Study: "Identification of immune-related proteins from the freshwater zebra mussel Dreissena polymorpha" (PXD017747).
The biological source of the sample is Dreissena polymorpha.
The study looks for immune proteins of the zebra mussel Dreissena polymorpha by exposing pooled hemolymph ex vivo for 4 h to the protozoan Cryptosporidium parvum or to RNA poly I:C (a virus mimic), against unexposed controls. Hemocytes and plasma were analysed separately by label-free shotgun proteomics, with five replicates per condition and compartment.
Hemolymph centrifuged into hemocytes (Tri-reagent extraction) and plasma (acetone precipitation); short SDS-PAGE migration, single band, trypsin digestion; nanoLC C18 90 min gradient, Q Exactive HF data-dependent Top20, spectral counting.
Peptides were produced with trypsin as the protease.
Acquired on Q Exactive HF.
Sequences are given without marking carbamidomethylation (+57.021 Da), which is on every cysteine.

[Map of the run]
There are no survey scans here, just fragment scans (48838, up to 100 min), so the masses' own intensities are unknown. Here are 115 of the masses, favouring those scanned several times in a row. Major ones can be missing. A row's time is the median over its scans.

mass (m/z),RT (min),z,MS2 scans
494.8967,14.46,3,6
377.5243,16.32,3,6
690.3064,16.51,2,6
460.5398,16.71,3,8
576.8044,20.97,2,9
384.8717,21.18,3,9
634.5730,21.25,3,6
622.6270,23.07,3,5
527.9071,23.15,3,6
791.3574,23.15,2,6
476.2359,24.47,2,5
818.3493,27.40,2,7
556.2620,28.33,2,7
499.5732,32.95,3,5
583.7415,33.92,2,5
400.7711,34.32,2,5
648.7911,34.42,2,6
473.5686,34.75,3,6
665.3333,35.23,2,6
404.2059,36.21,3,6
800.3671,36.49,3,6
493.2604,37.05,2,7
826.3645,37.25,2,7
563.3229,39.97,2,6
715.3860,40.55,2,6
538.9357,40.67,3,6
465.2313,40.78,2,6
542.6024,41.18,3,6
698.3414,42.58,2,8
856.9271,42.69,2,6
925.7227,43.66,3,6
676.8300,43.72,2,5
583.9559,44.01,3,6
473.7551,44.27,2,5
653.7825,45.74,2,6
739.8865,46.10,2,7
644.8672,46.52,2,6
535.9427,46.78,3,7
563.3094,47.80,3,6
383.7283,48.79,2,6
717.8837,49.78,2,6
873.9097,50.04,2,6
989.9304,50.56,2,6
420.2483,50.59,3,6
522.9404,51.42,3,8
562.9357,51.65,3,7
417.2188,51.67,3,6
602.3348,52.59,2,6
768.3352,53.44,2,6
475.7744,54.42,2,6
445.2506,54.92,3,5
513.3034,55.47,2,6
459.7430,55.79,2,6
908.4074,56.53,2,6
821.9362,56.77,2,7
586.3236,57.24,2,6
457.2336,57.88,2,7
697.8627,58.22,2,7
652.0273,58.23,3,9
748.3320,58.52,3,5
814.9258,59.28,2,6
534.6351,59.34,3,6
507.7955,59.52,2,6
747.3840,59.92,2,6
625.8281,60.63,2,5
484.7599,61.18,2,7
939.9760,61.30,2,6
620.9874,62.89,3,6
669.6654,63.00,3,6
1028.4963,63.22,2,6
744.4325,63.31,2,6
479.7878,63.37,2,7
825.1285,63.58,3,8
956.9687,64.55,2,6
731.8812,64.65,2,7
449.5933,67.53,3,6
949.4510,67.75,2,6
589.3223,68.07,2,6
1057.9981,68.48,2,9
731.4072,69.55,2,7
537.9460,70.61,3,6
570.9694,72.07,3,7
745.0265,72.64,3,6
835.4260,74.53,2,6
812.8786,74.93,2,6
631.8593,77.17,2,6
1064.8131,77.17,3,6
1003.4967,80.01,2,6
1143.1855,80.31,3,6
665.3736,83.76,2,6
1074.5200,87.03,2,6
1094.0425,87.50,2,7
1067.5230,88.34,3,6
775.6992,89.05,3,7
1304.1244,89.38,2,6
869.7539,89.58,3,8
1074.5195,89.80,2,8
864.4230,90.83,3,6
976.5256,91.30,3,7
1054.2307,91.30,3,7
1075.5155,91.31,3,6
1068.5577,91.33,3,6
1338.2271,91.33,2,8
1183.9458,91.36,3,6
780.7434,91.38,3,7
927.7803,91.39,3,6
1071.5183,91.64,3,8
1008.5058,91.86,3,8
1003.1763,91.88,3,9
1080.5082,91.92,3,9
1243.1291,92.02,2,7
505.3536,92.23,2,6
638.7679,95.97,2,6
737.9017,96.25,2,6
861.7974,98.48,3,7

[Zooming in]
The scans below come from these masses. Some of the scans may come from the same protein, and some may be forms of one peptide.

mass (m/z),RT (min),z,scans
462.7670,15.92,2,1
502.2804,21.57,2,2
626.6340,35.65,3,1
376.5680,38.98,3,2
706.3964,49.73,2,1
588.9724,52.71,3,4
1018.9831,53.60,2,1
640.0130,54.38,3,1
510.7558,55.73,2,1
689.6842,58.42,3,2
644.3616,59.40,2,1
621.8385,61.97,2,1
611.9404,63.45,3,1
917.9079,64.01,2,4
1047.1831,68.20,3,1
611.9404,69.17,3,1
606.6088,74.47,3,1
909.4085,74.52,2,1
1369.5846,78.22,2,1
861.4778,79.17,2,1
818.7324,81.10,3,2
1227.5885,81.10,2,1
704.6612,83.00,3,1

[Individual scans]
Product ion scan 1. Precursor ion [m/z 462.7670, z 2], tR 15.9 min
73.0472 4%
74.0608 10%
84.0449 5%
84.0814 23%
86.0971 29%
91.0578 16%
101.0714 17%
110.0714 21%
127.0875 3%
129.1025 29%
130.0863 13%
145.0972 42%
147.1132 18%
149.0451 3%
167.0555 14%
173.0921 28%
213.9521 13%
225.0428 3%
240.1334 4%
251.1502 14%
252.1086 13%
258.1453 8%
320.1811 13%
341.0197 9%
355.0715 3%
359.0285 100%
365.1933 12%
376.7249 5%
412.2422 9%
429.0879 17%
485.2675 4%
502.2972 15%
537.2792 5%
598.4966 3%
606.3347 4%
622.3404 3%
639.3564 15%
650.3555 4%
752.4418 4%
Fragment matches: 147.1132: y1, 502.2972: y4, 639.3564: y5, 320.1811: y5 2+, 752.4418: y6, 376.7249: y6 2+, 412.2422: y7 2+, 173.0921: b2, 537.2792: b5, 650.3555: b6, 129.1025: y1-H2O, 130.0863: y1-NH3, 258.1453: y2-NH3, 485.2675: y4-NH3, 74.0608: a1, 145.0972: a2, 251.1502: int LH, 252.1086: int HN, 365.1933: int LHN, 84.0449: imm. Q-NH3, 84.0814: imm. K-NH3, 86.0971: imm. L/I, 101.0714: imm. Q, 110.0714: imm. H
Best candidate: TALHNLQK (99%)
Protein: a variant or close relative of Fibrinogen C-terminal domain-containing protein (DPMN_184954, A0A9D4I8B6)

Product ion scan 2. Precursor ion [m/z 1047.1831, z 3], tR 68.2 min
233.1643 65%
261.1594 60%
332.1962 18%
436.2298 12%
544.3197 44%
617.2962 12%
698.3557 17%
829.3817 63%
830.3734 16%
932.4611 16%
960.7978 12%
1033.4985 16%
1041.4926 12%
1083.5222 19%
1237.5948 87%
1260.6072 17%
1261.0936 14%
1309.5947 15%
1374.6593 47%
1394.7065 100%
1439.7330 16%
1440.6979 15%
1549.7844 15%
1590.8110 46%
Fragment matches: 544.3197: y5, 932.4611: y8, 1033.4985: y9, 1237.5948: y11, 1374.6593: y12, 1083.5222: y19 2+, 1261.0936: y23 2+, 261.1594: b2, 332.1962: b3, 1394.7065: b13, 233.1643: a2, 1041.4926: p-NH3 3+
Best candidate: FLATADAGNIKQ(+0.98)YTAAQHGFTWSDNAIAR (40%); or FLATADAGNIKQYTAAQHGFTWSDNAIAR selected as M+1 (20%); or FLATADAGNIKQYTAAQ(+0.98)HGFTWSDNAIAR (20%); or FLATADAGN(+0.98)IKQYTAAQHGFTWSDNAIAR (5%)
Protein: Choice-of-anchor I domain-containing protein (DPMN_115196, A0A9D4KM07)

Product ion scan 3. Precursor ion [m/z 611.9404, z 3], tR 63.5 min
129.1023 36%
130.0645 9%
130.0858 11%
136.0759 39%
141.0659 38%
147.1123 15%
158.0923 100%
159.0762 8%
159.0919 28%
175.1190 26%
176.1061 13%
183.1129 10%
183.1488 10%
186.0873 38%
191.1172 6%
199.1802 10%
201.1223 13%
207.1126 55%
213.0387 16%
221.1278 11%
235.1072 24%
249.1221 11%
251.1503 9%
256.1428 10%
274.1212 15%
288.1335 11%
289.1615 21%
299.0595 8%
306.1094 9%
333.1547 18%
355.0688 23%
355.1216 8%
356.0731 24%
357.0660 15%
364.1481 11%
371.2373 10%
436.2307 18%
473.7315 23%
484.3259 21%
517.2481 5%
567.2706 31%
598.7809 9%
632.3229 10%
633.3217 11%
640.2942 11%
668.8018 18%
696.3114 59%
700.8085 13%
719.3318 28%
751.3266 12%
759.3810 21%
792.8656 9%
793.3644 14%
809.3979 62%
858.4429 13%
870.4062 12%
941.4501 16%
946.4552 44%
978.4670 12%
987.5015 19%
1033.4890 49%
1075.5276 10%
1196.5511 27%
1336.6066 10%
Fragment matches: 175.1190: y1, 289.1615: y3, 436.2307: y4, 567.2706: y5, 696.3114: y6, 809.3979: y7, 946.4552: y8, 473.7315: y8 2+, 1033.4890: y9, 517.2481: y9 2+, 1196.5511: y10, 598.7809: y10 2+, 700.8085: y12 2+, 751.3266: y13 2+, 186.0873: b2, 333.1547: b3, 1336.6066: y12-CH4SO, 719.3318: y13-CH4SO 2+, 158.0923: a2, 141.0659: int TG-H2O, 159.0762: int TG, 221.1278: int FT-CO, 249.1221: int FT, 251.1503: int HL, 306.1094: int TGM(+15.99), 136.0759: imm. Y
Best candidate: NAFTGM(+15.99)YSHLEMFGGR (99%)
Protein: Choice-of-anchor I domain-containing protein (DPMN_115196, A0A9D4KM07)

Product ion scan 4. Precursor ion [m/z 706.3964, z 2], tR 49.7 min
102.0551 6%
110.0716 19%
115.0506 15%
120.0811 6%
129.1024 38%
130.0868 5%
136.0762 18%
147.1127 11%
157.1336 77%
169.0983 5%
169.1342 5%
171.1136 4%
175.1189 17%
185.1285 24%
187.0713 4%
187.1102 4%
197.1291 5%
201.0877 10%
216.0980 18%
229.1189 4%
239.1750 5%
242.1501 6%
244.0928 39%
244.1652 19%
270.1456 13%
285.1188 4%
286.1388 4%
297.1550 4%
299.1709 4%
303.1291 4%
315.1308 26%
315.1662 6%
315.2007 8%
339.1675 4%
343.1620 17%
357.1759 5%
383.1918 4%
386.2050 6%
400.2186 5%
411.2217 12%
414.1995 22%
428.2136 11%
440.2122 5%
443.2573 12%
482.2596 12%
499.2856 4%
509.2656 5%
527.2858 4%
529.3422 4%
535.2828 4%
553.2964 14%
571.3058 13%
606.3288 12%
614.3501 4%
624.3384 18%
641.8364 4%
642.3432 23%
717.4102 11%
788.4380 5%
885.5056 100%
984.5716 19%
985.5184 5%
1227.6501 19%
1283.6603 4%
Fragment matches: 147.1127: y1, 244.1652: y2, 315.2007: y3, 529.3422: y5, 717.4102: y7, 788.4380: y8, 885.5056: y9, 443.2573: y9 2+, 984.5716: y10, 1227.6501: y13, 185.1285: b2, 242.1501: b3, 299.1709: b4, 428.2136: b5, 527.2858: b6, 624.3384: b7, 129.1024: y1-H2O, 130.0868: y1-NH3, 509.2656: b6-H2O, 606.3288: b7-H2O, 157.1336: a2, 400.2186: a5, 499.2856: a6, 115.0506: int GG, 169.0983: int PA, 169.1342: int VP-CO, 171.1136: int IG, 187.0713: int GE, 197.1291: int VP, 229.1189: int EV, 244.0928: int GGE, 270.1456: int PAT, 286.1388: int GEV, 343.1620: int GGEV, 357.1759: int IGGE, 383.1918: int GEVP, 571.3058: int PATSTL, 102.0551: imm. E
Best candidate: AIGGEVPATSTLAPK (99%)
Protein: Large ribosomal subunit protein uL11 (DPMN_014329, A0A9D4N733)

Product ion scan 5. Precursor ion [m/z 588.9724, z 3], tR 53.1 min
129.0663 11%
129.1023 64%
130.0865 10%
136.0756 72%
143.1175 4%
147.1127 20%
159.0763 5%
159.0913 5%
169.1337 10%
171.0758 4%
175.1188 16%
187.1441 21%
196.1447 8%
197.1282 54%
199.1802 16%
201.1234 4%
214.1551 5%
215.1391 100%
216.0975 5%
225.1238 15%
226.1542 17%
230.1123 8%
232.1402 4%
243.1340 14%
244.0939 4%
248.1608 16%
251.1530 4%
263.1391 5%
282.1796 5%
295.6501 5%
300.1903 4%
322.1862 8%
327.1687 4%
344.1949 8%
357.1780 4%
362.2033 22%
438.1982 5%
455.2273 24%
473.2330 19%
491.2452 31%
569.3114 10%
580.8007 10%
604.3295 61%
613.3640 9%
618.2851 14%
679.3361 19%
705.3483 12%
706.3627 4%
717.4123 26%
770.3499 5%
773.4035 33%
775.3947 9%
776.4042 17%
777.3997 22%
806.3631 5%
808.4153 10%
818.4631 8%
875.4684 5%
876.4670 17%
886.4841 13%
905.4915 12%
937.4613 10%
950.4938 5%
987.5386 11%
Fragment matches: 147.1127: y1, 362.2033: y3, 491.2452: y4, 604.3295: y5, 129.1023: y1-H2O, 130.0865: y1-NH3, 344.1949: y3-H2O, 473.2330: y4-H2O, 143.1175: a2
Best candidate: LGEETKAQRM(+15.99)LESQK selected as M+1 (75%); or INELEQYNRRSNTK (5%)
Different peptides fit this precursor.
Protein: HotDog ACOT-type domain-containing protein (DPMN_133196, A0A9D4JCQ1), if the peptide is right

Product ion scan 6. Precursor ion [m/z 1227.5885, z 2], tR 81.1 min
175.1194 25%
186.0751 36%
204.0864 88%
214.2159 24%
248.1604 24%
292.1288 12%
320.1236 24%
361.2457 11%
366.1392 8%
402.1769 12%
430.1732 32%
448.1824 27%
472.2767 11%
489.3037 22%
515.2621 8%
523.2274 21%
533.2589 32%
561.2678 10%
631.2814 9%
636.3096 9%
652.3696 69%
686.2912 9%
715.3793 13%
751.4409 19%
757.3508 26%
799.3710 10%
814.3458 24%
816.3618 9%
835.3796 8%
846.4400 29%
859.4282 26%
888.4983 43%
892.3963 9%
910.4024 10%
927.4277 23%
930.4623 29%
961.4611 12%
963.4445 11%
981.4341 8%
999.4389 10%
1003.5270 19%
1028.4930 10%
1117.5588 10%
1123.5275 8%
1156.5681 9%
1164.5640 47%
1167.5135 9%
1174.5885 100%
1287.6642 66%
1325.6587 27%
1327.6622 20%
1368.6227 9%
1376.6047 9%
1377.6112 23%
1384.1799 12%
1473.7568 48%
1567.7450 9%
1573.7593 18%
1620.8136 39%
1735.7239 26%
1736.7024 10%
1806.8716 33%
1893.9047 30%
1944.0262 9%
Fragment matches: 248.1604: y2, 361.2457: y3, 489.3037: y4, 652.3696: y5, 751.4409: y6, 888.4983: y7, 1003.5270: y8, 1117.5588: y9, 1174.5885: y10, 1287.6642: y11, 1473.7568: y12, 1620.8136: y13, 1806.8716: y15, 1893.9047: y16, 448.1824: b5, 561.2678: b6, 981.4341: b10, 1167.5135: b11, 472.2767: y4-NH3, 1156.5681: y10-H2O, 430.1732: b5-H2O, 816.3618: b9-H2O, 292.1288: int YQ, 320.1236: int FGD
Best candidate: AGFGDLSGEFWLGNDHVYQLTK (99%)
Protein: Fibrinogen C-terminal domain-containing protein (DPMN_184954, A0A9D4I8B6)

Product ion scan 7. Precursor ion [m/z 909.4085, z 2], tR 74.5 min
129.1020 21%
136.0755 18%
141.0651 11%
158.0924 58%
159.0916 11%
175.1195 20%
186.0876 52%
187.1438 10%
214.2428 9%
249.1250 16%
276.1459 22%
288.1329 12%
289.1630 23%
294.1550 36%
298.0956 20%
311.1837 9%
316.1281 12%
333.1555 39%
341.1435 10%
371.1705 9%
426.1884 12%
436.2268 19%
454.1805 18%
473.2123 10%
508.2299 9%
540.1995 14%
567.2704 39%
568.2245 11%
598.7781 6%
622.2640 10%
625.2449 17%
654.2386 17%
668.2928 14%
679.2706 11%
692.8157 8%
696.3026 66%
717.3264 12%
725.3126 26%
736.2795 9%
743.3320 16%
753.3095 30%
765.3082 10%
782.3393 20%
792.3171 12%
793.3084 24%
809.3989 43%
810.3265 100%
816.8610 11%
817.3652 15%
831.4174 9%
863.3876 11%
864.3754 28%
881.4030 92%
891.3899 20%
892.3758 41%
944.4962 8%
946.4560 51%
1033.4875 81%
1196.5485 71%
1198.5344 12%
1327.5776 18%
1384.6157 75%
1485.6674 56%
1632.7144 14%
Against scan 3, the neutral mass is about 16.00 Da lighter. Shared peaks include scan 3's y4, y5, y6, y7, y8, y9, y10 and y10 2+. Shifted by that mass, divided by the ion's charge: scan 3's y12 2+ to 692.8157, y13 2+ to 743.3320.
Fragment matches: 175.1195: y1, 289.1630: y3, 436.2268: y4, 567.2704: y5, 696.3026: y6, 809.3989: y7, 946.4560: y8, 1033.4875: y9, 1196.5485: y10, 598.7781: y10 2+, 1327.5776: y11, 1384.6157: y12, 692.8157: y12 2+, 1485.6674: y13, 743.3320: y13 2+, 1632.7144: y14, 816.8610: y14 2+, 186.0876: b2, 333.1555: b3, 622.2640: b6, 316.1281: b3-NH3, 473.2123: b5-H2O, 158.0924: a2, 249.1250: int FT, 136.0755: imm. Y, 817.3652: y14 2+ 13C
Best candidate: NAFTGMYSHLEMFGGR (99%)
Protein: Choice-of-anchor I domain-containing protein (DPMN_115196, A0A9D4KM07)

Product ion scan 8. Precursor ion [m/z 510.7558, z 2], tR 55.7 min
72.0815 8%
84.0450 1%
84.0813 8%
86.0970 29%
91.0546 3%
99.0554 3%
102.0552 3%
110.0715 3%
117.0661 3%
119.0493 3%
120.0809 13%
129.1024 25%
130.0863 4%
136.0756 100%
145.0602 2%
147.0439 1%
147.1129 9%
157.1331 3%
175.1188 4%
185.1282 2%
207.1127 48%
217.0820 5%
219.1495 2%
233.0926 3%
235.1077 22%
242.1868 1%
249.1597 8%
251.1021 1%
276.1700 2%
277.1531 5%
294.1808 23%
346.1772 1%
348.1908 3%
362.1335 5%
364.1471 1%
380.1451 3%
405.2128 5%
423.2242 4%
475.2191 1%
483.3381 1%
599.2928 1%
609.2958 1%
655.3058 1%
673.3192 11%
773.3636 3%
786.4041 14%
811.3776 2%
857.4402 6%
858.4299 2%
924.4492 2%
Fragment matches: 147.1129: y1, 294.1808: y2, 423.2242: y3, 673.3192: y5, 786.4041: y6, 857.4402: y7, 235.1077: b2, 348.1908: b3, 129.1024: y1-H2O, 130.0863: y1-NH3, 276.1700: y2-H2O, 277.1531: y2-NH3, 405.2128: y3-H2O, 655.3058: y5-H2O, 207.1127: a2, 157.1331: int AL-CO, 185.1282: int AL, 217.0820: int SE, 233.0926: int YS-H2O, 251.1021: int YS, 362.1335: int YSE-H2O, 380.1451: int YSE, 84.0450: imm. E-H2O, 84.0813: imm. K-NH3, 86.0970: imm. L/I, 102.0552: imm. E, 120.0809: imm. F, 136.0756: imm. Y
Best candidate: YALYSEFK (99%)
Protein: Fibrinogen C-terminal domain-containing protein (DPMN_184954, A0A9D4I8B6)

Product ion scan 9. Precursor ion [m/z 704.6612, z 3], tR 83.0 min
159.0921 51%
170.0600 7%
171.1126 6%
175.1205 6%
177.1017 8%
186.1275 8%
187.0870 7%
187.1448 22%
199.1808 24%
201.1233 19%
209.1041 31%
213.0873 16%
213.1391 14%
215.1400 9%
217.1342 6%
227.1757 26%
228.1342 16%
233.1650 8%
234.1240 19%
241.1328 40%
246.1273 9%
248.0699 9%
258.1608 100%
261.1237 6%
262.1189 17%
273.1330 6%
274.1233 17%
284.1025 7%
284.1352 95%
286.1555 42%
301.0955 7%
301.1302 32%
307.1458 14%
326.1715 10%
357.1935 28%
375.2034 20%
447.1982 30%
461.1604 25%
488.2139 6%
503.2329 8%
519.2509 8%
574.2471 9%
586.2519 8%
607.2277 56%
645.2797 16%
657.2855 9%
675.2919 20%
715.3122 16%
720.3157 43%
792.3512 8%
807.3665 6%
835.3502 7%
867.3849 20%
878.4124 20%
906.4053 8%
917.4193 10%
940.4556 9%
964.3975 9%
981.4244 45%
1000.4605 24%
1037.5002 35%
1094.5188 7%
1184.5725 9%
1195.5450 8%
Fragment matches: 284.1352: y3, 447.1982: y4, 607.2277: y5, 720.3157: y6, 867.3849: y7, 981.4244: y8, 1094.5188: y9, 1195.5450: y10, 286.1555: b2, 357.1935: b3, 675.2919: b6, 917.4193: b8, 964.3975: y8-NH3, 657.2855: b6-H2O, 1000.4605: b9-H2O, 258.1608: a2, 171.1126: int VA, 187.1448: int TI-CO, 209.1041: int HA, 215.1400: int TI, 228.1342: int IN, 234.1240: int NF-CO, 246.1273: int CI-CO, 248.0699: int SC, 262.1189: int NF, 273.1330: int YH-CO, 274.1233: int CI, 301.1302: int YH, 375.2034: int INF, 461.1604: int CYH, 574.2471: int LCYH, 159.0921: imm. W
Best candidate: WVAASCIETINFLCYHAG (75%)

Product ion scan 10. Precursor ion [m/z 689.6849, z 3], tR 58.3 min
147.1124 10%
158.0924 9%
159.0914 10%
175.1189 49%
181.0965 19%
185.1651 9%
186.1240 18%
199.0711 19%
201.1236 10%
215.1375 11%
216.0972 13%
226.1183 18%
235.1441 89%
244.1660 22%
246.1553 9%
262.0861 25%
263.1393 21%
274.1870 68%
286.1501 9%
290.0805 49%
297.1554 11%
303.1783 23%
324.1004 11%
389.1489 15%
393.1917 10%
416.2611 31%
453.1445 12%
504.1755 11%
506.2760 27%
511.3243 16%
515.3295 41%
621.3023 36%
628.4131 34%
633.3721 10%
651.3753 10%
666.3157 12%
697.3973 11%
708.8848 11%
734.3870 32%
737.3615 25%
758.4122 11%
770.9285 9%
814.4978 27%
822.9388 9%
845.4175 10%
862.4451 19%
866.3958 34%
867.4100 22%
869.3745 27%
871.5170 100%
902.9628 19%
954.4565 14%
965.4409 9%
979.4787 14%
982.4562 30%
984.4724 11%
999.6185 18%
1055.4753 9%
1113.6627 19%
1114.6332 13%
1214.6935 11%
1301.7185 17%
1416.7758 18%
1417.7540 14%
Fragment matches: 175.1189: y1, 303.1783: y2, 416.2611: y3, 515.3295: y4, 628.4131: y5, 814.4978: y6, 871.5170: y7, 999.6185: y8, 1113.6627: y9, 1214.6935: y10, 1301.7185: y11, 651.3753: y11 2+, 1416.7758: y12, 708.8848: y12 2+, 822.9388: y14 2+, 902.9628: y15 2+, 984.4724: y16 2+, 263.1393: b2, 158.0924: y1-NH3, 286.1501: y2-NH3, 235.1441: a2, 186.1240: int KG, 216.0972: int TN, 324.1004: int YC, 389.1489: int CN(+0.98)L, 504.1755: int CN(+0.98)LD, 159.0914: imm. W
Best candidate: VYCN(+0.98)LDSTNKGWIVIQR (95%)
Protein: a variant or close relative of Fibrinogen C-terminal domain-containing protein (DPMN_184954, A0A9D4I8B6)

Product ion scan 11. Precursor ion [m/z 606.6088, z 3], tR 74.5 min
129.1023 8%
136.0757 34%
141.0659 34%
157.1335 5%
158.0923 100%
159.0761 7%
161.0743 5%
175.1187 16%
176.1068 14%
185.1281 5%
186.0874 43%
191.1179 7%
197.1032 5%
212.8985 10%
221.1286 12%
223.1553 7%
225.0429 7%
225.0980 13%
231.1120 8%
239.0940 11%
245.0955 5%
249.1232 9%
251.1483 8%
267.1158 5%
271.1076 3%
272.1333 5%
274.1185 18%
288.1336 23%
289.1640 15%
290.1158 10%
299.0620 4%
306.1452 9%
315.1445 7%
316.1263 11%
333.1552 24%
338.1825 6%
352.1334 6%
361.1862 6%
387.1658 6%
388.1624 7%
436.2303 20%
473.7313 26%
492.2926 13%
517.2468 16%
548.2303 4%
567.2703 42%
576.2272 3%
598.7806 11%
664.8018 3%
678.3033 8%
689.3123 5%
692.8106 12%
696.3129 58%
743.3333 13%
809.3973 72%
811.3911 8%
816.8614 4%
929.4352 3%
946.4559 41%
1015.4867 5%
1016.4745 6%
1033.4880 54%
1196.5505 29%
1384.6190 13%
Same neutral mass as scan 7, in a different charge state and at about the same time. The peaks in common include scan 7's y8, y9, y10, y10 2+, y12, y12 2+, y13 2+ and y14 2+.
Fragment matches: 175.1187: y1, 289.1640: y3, 436.2303: y4, 567.2703: y5, 696.3129: y6, 809.3973: y7, 946.4559: y8, 473.7313: y8 2+, 1033.4880: y9, 517.2468: y9 2+, 1196.5505: y10, 598.7806: y10 2+, 1384.6190: y12, 692.8106: y12 2+, 743.3333: y13 2+, 816.8614: y14 2+, 186.0874: b2, 333.1552: b3, 272.1333: y3-NH3, 678.3033: y6-H2O, 929.4352: y8-NH3, 1015.4867: y9-H2O, 315.1445: b3-H2O, 316.1263: b3-NH3, 158.0923: a2, 141.0659: int TG-H2O, 159.0761: int TG, 197.1032: int SH-CO, 221.1286: int FT-CO, 223.1553: int HL-CO, 225.0980: int SH, 231.1120: int FT-H2O, 249.1232: int FT, 251.1483: int HL, 288.1336: int FTG-H2O, 290.1158: int TGM, 306.1452: int FTG, 338.1825: int SHL, 352.1334: int GMY, 388.1624: int YSH, 136.0757: imm. Y
Best candidate: NAFTGMYSHLEMFGGR (99%)
Protein: Choice-of-anchor I domain-containing protein (DPMN_115196, A0A9D4KM07)

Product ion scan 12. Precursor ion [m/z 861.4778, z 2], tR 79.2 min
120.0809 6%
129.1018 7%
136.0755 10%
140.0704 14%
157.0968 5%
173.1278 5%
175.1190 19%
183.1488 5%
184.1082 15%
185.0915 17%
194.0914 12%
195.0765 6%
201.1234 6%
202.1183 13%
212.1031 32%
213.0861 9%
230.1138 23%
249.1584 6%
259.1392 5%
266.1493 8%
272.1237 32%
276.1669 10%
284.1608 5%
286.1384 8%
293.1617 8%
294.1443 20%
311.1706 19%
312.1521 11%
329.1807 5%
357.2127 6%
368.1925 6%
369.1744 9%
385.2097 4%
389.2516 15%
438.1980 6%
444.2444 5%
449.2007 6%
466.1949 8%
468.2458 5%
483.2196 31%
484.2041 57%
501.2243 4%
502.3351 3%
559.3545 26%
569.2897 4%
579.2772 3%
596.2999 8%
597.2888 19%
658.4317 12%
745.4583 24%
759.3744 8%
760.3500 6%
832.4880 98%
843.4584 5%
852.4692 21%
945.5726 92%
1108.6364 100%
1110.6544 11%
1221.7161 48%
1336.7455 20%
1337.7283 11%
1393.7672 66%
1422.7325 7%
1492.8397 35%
Fragment matches: 175.1190: y1, 276.1669: y2, 389.2516: y3, 502.3351: y4, 559.3545: y5, 745.4583: y7, 832.4880: y8, 945.5726: y9, 1108.6364: y10, 1221.7161: y11, 1336.7455: y12, 1393.7672: y13, 1492.8397: y14, 230.1138: b2, 329.1807: b3, 259.1392: y2-NH3, 212.1031: b2-H2O, 213.0861: b2-NH3, 311.1706: b3-H2O, 312.1521: b3-NH3, 368.1925: b4-H2O, 369.1744: b4-NH3, 483.2196: b5-H2O, 484.2041: b5-NH3, 596.2999: b6-H2O, 597.2888: b6-NH3, 759.3744: b7-H2O, 760.3500: b7-NH3, 202.1183: a2, 852.4692: p-H2O 2+, 129.1018: int VG-CO, 157.0968: int VG, 173.1278: int TV-CO, 201.1234: int TV, 272.1237: int VGD, 286.1384: int GDL, 357.2127: int SVGI, 385.2097: int VGDL, 449.2007: int GDLY, 136.0755: imm. Y
Best candidate: QTVGDLYISSVGIITR (99%)
Protein: Choice-of-anchor I domain-containing protein (DPMN_115196, A0A9D4KM07)

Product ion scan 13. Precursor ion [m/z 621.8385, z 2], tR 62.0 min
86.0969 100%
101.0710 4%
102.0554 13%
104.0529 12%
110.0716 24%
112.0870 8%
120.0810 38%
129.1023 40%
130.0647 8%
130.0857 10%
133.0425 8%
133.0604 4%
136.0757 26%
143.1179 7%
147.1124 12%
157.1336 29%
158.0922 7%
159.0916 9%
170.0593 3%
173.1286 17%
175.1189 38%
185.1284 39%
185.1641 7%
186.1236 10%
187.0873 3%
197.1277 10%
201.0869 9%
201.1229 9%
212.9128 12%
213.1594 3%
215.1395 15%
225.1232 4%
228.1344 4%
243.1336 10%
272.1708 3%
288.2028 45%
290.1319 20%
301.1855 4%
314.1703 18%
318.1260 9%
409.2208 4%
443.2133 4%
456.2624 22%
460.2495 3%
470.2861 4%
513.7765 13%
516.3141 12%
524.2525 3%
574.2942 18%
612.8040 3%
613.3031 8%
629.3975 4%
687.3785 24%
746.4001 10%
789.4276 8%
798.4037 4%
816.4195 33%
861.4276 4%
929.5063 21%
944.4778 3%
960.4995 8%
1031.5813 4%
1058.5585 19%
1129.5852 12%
Fragment matches: 175.1189: y1, 288.2028: y2, 460.2495: y4, 574.2942: y5, 687.3785: y6, 816.4195: y7, 929.5063: y8, 1129.5852: y10, 185.1284: b2, 314.1703: b3, 158.0922: y1-NH3, 798.4037: y7-H2O, 157.1336: a2, 201.0869: int AE, 215.1395: int EL-CO, 225.1232: int EL-H2O, 228.1344: int LN, 243.1336: int EL, 443.2133: int AELE, 86.0969: imm. L/I, 102.0554: imm. E, 112.0870: imm. R-NH3
Best candidate: IAELELNGDLR (99%)
Protein: Phosphoinositide phospholipase C (DPMN_174370, A0A9D4E3A2)

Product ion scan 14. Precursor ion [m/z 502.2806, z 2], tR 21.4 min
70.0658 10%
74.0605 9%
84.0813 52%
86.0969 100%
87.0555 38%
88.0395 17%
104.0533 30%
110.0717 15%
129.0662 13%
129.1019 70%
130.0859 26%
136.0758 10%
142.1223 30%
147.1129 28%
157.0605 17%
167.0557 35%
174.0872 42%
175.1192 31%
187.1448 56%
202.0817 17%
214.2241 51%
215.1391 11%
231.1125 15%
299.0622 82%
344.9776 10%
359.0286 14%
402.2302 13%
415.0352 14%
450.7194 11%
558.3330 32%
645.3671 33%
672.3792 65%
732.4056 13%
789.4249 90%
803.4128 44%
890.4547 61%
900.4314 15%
Fragment matches: 175.1192: y1, 558.3330: y5, 645.3671: y6, 732.4056: y7, 789.4249: y8, 890.4547: y9, 215.1391: b2, 187.1448: a2, 74.0605: imm. T, 86.0969: imm. L/I
Best candidate: LTGSSGQVVR (99%)
Protein: Fibrinogen C-terminal domain-containing protein (DPMN_184954, A0A9D4I8B6)

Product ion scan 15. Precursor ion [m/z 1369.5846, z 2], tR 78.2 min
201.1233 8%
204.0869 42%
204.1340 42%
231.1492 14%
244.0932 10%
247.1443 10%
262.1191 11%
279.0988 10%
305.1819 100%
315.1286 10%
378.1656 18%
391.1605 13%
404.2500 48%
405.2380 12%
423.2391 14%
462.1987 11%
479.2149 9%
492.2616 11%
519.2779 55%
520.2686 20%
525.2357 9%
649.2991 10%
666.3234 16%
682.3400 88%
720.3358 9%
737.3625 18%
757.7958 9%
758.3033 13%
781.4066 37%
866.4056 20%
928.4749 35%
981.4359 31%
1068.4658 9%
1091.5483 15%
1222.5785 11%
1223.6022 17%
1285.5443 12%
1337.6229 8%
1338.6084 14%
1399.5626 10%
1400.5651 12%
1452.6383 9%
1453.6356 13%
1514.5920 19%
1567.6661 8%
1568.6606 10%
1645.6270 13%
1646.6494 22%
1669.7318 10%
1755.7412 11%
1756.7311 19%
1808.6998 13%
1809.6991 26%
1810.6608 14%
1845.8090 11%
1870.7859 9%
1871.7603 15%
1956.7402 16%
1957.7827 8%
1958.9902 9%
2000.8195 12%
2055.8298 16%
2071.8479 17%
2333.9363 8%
Fragment matches: 1222.5785: y10, 1337.6229: y11, 1452.6383: y12, 1399.5626: b12, 1514.5920: b13, 2000.8195: y16-NH3, 1400.5651: b12 13C, 1453.6356: y12 13C
Best candidate: STTSLDNYSEWDDFDDDLEDILK selected as M+2 (35%); or M(+15.99)TSSYMHYSACDCVVAERRQDR (15%); or STTSLDN(+0.98)YSEWDDFDDDLEDILK selected as M+1 (15%)
Protein: Uncharacterized protein (DPMN_139957, A0A9D4GCM0), if the peptide is right

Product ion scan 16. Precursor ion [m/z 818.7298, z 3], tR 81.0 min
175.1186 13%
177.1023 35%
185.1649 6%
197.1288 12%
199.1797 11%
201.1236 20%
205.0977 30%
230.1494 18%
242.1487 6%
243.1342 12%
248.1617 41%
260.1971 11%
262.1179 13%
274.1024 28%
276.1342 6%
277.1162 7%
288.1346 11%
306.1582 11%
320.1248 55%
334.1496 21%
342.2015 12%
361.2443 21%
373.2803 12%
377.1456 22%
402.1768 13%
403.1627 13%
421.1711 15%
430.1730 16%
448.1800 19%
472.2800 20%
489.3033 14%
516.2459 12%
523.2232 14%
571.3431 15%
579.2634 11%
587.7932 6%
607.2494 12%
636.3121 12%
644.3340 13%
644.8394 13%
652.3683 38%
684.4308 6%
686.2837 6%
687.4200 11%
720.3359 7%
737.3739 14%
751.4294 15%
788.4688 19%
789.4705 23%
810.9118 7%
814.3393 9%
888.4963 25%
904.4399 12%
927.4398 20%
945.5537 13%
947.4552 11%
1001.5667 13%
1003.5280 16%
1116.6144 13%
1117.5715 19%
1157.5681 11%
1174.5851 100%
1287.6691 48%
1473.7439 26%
Same neutral mass as scan 6, at another charge and at about the same time. The peaks in common include scan 6's y5, y6, y7, y8, y9, y10, y11 and y12.
Fragment matches: 248.1617: y2, 361.2443: y3, 489.3033: y4, 652.3683: y5, 751.4294: y6, 888.4963: y7, 1003.5280: y8, 1117.5715: y9, 1174.5851: y10, 587.7932: y10 2+, 1287.6691: y11, 644.3340: y11 2+, 1473.7439: y12, 737.3739: y12 2+, 810.9118: y13 2+, 947.4552: y16 2+, 276.1342: b3, 448.1800: b5, 230.1494: y2-H2O, 472.2800: y4-NH3, 1157.5681: y10-NH3, 430.1730: b5-H2O, 177.1023: int GF-CO, 201.1236: int LS, 205.0977: int GF, 242.1487: int QL, 262.1179: int GFG, 274.1024: int SGE, 277.1162: int EF, 320.1248: int FGD, 377.1456: int GFGD, 421.1711: int SGEF, 644.8394: y11 2+ 13C
Best candidate: AGFGDLSGEFWLGNDHVYQLTK (99%)
Protein: Fibrinogen C-terminal domain-containing protein (DPMN_184954, A0A9D4I8B6)
Likely interfering peptide: TKELVLLDYTCNGGVTWQLLK, charge 3, m/z 817.77; its peaks: 260.1971: y2, 373.2803: y3, 571.3431: b5, 684.4308: b6, 687.4200: y5, 788.4688: y6

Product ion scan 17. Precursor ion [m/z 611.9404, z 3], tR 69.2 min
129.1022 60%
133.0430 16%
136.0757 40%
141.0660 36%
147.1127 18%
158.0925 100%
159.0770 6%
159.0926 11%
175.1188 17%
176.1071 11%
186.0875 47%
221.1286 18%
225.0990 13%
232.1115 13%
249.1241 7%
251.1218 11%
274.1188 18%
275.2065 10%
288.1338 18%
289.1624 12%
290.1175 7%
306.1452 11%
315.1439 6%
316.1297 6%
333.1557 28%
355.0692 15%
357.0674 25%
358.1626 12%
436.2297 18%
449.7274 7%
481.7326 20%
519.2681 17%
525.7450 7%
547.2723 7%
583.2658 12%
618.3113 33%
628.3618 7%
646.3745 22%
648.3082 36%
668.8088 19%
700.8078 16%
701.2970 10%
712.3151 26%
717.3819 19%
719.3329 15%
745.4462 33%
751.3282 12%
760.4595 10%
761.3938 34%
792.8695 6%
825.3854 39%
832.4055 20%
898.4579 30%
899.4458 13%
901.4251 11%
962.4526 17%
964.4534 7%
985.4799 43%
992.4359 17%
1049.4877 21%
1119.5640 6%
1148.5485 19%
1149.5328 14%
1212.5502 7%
The same precursor as scan 3, but 6 min later. A modification may sit on another residue here, which would move the fragments between the two sites. Shared peaks include scan 3's b2, b3, y1, y3, y4, y12 2+ and y13 2+.
Fragment matches: 175.1188: y1, 289.1624: y3, 436.2297: y4, 583.2658: y5, 712.3151: y6, 825.3854: y7, 962.4526: y8, 481.7326: y8 2+, 1049.4877: y9, 1212.5502: y10, 700.8078: y12 2+, 751.3282: y13 2+, 186.0875: b2, 333.1557: b3, 519.2681: y5-CH4SO, 648.3082: y6-CH4SO, 761.3938: y7-CH4SO, 898.4579: y8-CH4SO, 449.7274: y8-CH4SO 2+, 985.4799: y9-CH4SO, 1148.5485: y10-CH4SO, 668.8088: y12-CH4SO 2+, 719.3329: y13-CH4SO 2+, 315.1439: b3-H2O, 316.1297: b3-NH3, 158.0925: a2, 288.1338: int FTG-H2O, 290.1175: int TGM, 306.1452: int FTG, 136.0757: imm. Y
Best candidate: NAFTGMYSHLEM(+15.99)FGGR (99%)
Protein: Choice-of-anchor I domain-containing protein (DPMN_115196, A0A9D4KM07)

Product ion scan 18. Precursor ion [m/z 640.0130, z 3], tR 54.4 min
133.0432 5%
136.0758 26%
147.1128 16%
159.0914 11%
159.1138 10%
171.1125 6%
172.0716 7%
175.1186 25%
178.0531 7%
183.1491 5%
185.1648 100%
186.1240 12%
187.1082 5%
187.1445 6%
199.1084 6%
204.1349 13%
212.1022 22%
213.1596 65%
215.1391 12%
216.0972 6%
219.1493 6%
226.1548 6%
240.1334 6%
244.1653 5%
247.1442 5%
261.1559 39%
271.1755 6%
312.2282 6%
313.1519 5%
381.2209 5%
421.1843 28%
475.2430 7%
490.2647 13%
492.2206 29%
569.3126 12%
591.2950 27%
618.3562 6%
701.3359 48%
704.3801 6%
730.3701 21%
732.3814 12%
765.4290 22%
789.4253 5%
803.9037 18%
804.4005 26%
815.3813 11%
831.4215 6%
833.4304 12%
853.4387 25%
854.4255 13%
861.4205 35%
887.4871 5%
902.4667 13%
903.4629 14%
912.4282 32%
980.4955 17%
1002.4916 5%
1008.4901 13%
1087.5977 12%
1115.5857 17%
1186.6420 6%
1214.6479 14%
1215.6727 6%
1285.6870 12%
Fragment matches: 147.1128: y1, 204.1349: y2, 261.1559: y3, 421.1843: y4, 492.2206: y5, 591.2950: y6, 704.3801: y7, 902.4667: y9, 730.3701: y14 2+, 803.9037: y15 2+, 853.4387: y16 2+, 213.1596: b2, 312.2282: b3, 1214.6479: b11, 186.1240: y2-H2O, 187.1082: y2-NH3, 185.1648: a2, 171.1125: int VA, 187.1445: int TI-CO, 199.1084: int PT, 215.1391: int TI, 219.1493: int VF-CO, 247.1442: int VF, 133.0432: imm. C(cam), 804.4005: y15 2+ 13C, 903.4629: y9 13C
Best candidate: IVVFTQGRDPTIVACGGK (99%)
Protein: Adenosine kinase (DPMN_107679, A0A9D4K7M7)
Likely interfering peptide: IRNGQYEFPNPEWNR, charge 3, m/z 640.64; its peaks: 175.1186: y1, 475.2430: y3, 569.3126: b5, 701.3359: y5, 732.3814: b6, 815.3813: y6, 861.4205: b7, 912.4282: y7, 1008.4901: b8

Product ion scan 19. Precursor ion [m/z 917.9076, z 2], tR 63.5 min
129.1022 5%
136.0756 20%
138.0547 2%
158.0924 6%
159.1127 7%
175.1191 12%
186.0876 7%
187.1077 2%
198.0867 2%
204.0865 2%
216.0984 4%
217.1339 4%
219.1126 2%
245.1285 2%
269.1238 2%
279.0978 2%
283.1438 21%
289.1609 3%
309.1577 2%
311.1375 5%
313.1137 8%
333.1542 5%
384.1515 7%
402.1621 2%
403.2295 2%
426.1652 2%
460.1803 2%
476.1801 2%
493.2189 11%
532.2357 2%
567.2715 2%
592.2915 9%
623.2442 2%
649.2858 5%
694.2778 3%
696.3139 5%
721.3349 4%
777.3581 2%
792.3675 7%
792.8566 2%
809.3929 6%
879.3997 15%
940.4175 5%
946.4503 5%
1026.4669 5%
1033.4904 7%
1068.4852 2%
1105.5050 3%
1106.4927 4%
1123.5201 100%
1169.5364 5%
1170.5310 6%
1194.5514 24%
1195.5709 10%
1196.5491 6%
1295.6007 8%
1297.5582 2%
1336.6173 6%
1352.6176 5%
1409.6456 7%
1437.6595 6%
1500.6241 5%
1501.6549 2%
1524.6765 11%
Fragment matches: 175.1191: y1, 289.1609: y3, 567.2715: y5, 696.3139: y6, 809.3929: y7, 946.4503: y8, 1033.4904: y9, 1196.5491: y10, 1501.6549: y13, 186.0876: b2, 333.1542: b3, 792.3675: y7-NH3, 1336.6173: y12-CH4SO, 1437.6595: y13-CH4SO, 158.0924: a2, 136.0756: imm. Y
Best candidate: NAFTGM(+15.99)YSHLEMFGGR selected as M+1 (99%)
Protein: Choice-of-anchor I domain-containing protein (DPMN_115196, A0A9D4KM07)

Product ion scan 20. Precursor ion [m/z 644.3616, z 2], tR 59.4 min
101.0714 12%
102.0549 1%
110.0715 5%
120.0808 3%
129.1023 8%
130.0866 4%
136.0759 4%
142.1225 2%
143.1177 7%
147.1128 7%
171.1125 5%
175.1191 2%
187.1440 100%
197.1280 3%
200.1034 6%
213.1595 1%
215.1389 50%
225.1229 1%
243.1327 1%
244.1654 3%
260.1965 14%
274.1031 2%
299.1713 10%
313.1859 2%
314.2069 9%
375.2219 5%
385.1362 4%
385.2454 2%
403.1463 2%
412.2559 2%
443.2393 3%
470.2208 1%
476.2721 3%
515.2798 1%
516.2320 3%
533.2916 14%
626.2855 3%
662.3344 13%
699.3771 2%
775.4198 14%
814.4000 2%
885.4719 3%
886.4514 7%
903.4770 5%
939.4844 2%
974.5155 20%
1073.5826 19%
Fragment matches: 147.1128: y1, 260.1965: y2, 375.2219: y3, 476.2721: y4, 533.2916: y5, 662.3344: y6, 775.4198: y7, 903.4770: y8, 974.5155: y9, 1073.5826: y10, 215.1389: b2, 314.2069: b3, 385.2454: b4, 129.1023: y1-H2O, 130.0866: y1-NH3, 515.2798: y5-H2O, 885.4719: y8-H2O, 886.4514: y8-NH3, 443.2393: y8-H2O 2+, 197.1280: b2-H2O, 187.1440: a2, 143.1177: int VA-CO, 171.1125: int VA, 200.1034: int AQ, 213.1595: int IV, 225.1229: int IE-H2O, 243.1327: int IE, 274.1031: int GTD, 299.1713: int VAQ, 313.1859: int AQI, 403.1463: int EGTD, 412.2559: int IVAQ, 101.0714: imm. Q, 102.0549: imm. E
Best candidate: TIVAQIEGTDLK (99%)
Protein: Choice-of-anchor I domain-containing protein (DPMN_115196, A0A9D4KM07)

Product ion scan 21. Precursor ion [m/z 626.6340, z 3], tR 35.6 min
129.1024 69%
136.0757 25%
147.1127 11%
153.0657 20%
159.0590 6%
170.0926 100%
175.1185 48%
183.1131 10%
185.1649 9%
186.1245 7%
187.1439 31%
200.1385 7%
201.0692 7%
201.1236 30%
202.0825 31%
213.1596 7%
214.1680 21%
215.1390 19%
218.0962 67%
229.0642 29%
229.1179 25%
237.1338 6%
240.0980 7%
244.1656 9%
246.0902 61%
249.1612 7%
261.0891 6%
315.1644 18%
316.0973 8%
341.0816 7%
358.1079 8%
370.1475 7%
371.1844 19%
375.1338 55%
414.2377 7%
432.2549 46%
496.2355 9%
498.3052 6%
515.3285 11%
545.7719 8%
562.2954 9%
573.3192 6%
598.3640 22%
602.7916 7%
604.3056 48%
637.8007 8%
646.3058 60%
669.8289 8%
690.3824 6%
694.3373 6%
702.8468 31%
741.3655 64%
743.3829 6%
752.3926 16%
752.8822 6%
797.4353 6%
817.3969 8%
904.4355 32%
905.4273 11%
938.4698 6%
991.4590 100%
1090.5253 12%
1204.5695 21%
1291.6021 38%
Fragment matches: 175.1185: y1, 432.2549: y3, 604.3056: y5, 741.3655: y6, 371.1844: y6 2+, 904.4355: y7, 991.4590: y8, 496.2355: y8 2+, 1090.5253: y9, 545.7719: y9 2+, 1204.5695: y10, 602.7916: y10 2+, 1291.6021: y11, 646.3058: y11 2+, 702.8468: y12 2+, 752.3926: y13 2+, 246.0902: b2, 375.1338: b3, 637.8007: b11 2+, 414.2377: y3-H2O, 694.3373: y12-NH3 2+, 743.3829: y13-H2O 2+, 229.0642: b2-NH3, 358.1079: b3-NH3, 218.0962: a2, 183.1131: int IS-H2O, 185.1649: int VI-CO, 201.1236: int IS, 202.0825: int SN, 213.1596: int VI, 229.1179: int EV, 261.0891: int ME, 315.1644: int ISN, 136.0757: imm. Y
Best candidate: NMEVISNVSYHGDKER (99%)
Protein: Uncharacterized protein (DPMN_075698, A0A9D3YKZ8)

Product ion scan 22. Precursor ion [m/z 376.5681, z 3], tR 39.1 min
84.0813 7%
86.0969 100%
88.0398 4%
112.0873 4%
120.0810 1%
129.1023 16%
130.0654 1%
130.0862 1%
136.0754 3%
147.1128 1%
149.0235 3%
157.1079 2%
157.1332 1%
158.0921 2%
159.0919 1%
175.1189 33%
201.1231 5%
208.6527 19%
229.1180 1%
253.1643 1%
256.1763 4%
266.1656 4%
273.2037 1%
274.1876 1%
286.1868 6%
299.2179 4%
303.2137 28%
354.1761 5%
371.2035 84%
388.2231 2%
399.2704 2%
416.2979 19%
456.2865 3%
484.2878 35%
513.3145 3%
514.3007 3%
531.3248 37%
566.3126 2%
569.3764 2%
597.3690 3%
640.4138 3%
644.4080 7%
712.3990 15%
Fragment matches: 147.1128: y1, 303.2137: y2, 531.3248: y4, 266.1656: y4 2+, 644.4080: y5, 484.2878: b5, 597.3690: b6, 129.1023: y1-H2O, 130.0862: y1-NH3, 286.1868: y2-NH3, 513.3145: y4-H2O, 514.3007: y4-NH3, 569.3764: a6, 201.1231: int ID-CO, 229.1180: int ID, 371.2035: int KNGA, 84.0813: imm. K-NH3, 86.0969: imm. L/I, 88.0398: imm. D, 112.0873: imm. R-NH3
Best candidate: LKNGAIIDRK (50%); or LKNGAIDIRK (25%)
Two adjacent residues could be the other way round.
Protein: G-protein coupled receptors family 2 profile 2 domain-containing protein (DPMN_153826, A0A9D4J562), if the peptide is right

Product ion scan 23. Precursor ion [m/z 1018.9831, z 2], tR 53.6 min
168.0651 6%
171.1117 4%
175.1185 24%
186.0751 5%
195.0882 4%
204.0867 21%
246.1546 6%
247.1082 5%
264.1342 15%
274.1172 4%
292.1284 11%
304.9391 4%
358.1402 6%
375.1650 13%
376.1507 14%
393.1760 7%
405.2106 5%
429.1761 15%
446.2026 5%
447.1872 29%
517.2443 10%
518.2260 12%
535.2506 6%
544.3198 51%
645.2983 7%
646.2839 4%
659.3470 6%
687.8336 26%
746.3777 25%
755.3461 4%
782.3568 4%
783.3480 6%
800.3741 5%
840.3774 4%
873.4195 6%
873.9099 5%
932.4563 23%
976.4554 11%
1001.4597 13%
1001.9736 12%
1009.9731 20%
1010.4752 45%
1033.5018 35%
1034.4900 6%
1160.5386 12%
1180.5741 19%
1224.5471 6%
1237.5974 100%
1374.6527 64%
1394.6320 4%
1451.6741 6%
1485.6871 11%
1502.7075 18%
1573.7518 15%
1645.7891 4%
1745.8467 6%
Fragment matches: 175.1185: y1, 246.1546: y2, 544.3198: y5, 659.3470: y6, 746.3777: y7, 932.4563: y8, 1033.5018: y9, 1180.5741: y10, 1237.5974: y11, 1374.6527: y12, 687.8336: y12 2+, 1502.7075: y13, 1573.7518: y14, 1745.8467: y16, 873.4195: y16 2+, 292.1284: b2, 393.1760: b3, 535.2506: b5, 800.3741: b7, 1485.6871: y13-NH3, 274.1172: b2-H2O, 375.1650: b3-H2O, 376.1507: b3-NH3, 446.2026: b4-H2O, 447.1872: b4-NH3, 517.2443: b5-H2O, 518.2260: b5-NH3, 645.2983: b6-H2O, 782.3568: b7-H2O, 783.3480: b7-NH3, 264.1342: a2, 1009.9731: p-H2O 2+, 1010.4752: p-NH3 2+, 195.0882: int HG
Best candidate: QYTAAQHGFTWSDNAIAR (99%)
Protein: Choice-of-anchor I domain-containing protein (DPMN_115196, A0A9D4KM07)

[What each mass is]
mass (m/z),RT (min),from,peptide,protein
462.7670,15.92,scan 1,TALHNLQK,a variant or close relative of Fibrinogen C-terminal domain-containing protein (A0A9D4I8B6)
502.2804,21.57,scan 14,LTGSSGQVVR,Fibrinogen C-terminal domain-containing protein (A0A9D4I8B6)
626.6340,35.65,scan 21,NMEVISNVSYHGDKER,Uncharacterized protein (A0A9D3YKZ8)
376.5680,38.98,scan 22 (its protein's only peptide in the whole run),LKNGAIIDRK (uncertain),"G-protein coupled receptors family 2 profile 2 domain-containing protein (A0A9D4J562), if the peptide is right (rests on one peptide)"
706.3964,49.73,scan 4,AIGGEVPATSTLAPK,Large ribosomal subunit protein uL11 (A0A9D4N733)
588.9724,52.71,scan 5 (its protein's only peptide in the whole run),LGEETKAQRM(+15.99)LESQK selected as M+1 (uncertain),"HotDog ACOT-type domain-containing protein (A0A9D4JCQ1), if the peptide is right (rests on one peptide)"
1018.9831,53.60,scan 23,QYTAAQHGFTWSDNAIAR,Choice-of-anchor I domain-containing protein (A0A9D4KM07)
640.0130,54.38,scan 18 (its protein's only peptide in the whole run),IVVFTQGRDPTIVACGGK,Adenosine kinase (A0A9D4K7M7) (rests on one peptide)
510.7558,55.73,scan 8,YALYSEFK,Fibrinogen C-terminal domain-containing protein (A0A9D4I8B6)
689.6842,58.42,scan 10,VYCN(+0.98)LDSTNKGWIVIQR,a variant or close relative of Fibrinogen C-terminal domain-containing protein (A0A9D4I8B6)
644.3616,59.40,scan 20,TIVAQIEGTDLK,Choice-of-anchor I domain-containing protein (A0A9D4KM07)
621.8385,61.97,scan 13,IAELELNGDLR,Phosphoinositide phospholipase C (A0A9D4E3A2)
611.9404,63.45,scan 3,NAFTGM(+15.99)YSHLEMFGGR,Choice-of-anchor I domain-containing protein (A0A9D4KM07)
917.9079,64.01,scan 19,NAFTGM(+15.99)YSHLEMFGGR selected as M+1,Choice-of-anchor I domain-containing protein (A0A9D4KM07)
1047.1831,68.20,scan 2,FLATADAGNIKQ(+0.98)YTAAQHGFTWSDNAIAR (modification uncertain),Choice-of-anchor I domain-containing protein (A0A9D4KM07)
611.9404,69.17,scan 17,NAFTGMYSHLEM(+15.99)FGGR,Choice-of-anchor I domain-containing protein (A0A9D4KM07)
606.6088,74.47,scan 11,NAFTGMYSHLEMFGGR,Choice-of-anchor I domain-containing protein (A0A9D4KM07)
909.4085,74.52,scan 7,NAFTGMYSHLEMFGGR,Choice-of-anchor I domain-containing protein (A0A9D4KM07)
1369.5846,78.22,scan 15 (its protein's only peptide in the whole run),STTSLDNYSEWDDFDDDLEDILK selected as M+2 (only a guess),"Uncharacterized protein (A0A9D4GCM0), if the peptide is right (rests on one peptide)"
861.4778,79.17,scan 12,QTVGDLYISSVGIITR,Choice-of-anchor I domain-containing protein (A0A9D4KM07)
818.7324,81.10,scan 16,AGFGDLSGEFWLGNDHVYQLTK,Fibrinogen C-terminal domain-containing protein (A0A9D4I8B6)
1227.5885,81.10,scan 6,AGFGDLSGEFWLGNDHVYQLTK,Fibrinogen C-terminal domain-containing protein (A0A9D4I8B6)
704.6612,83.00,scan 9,WVAASCIETINFLCYHAG (uncertain),-

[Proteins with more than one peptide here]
- Scans 1, 6, 8, 10, 14 and 16: 5 peptides of Fibrinogen C-terminal domain-containing protein (DPMN_184954, A0A9D4I8B6) or of its close relatives.
- Scans 2, 3, 7, 11, 12, 17, 19, 20 and 23: 5 peptides of Choice-of-anchor I domain-containing protein (DPMN_115196, A0A9D4KM07). These scans cover residues 329-369, 390-405 and 527-542 of its 575 residues.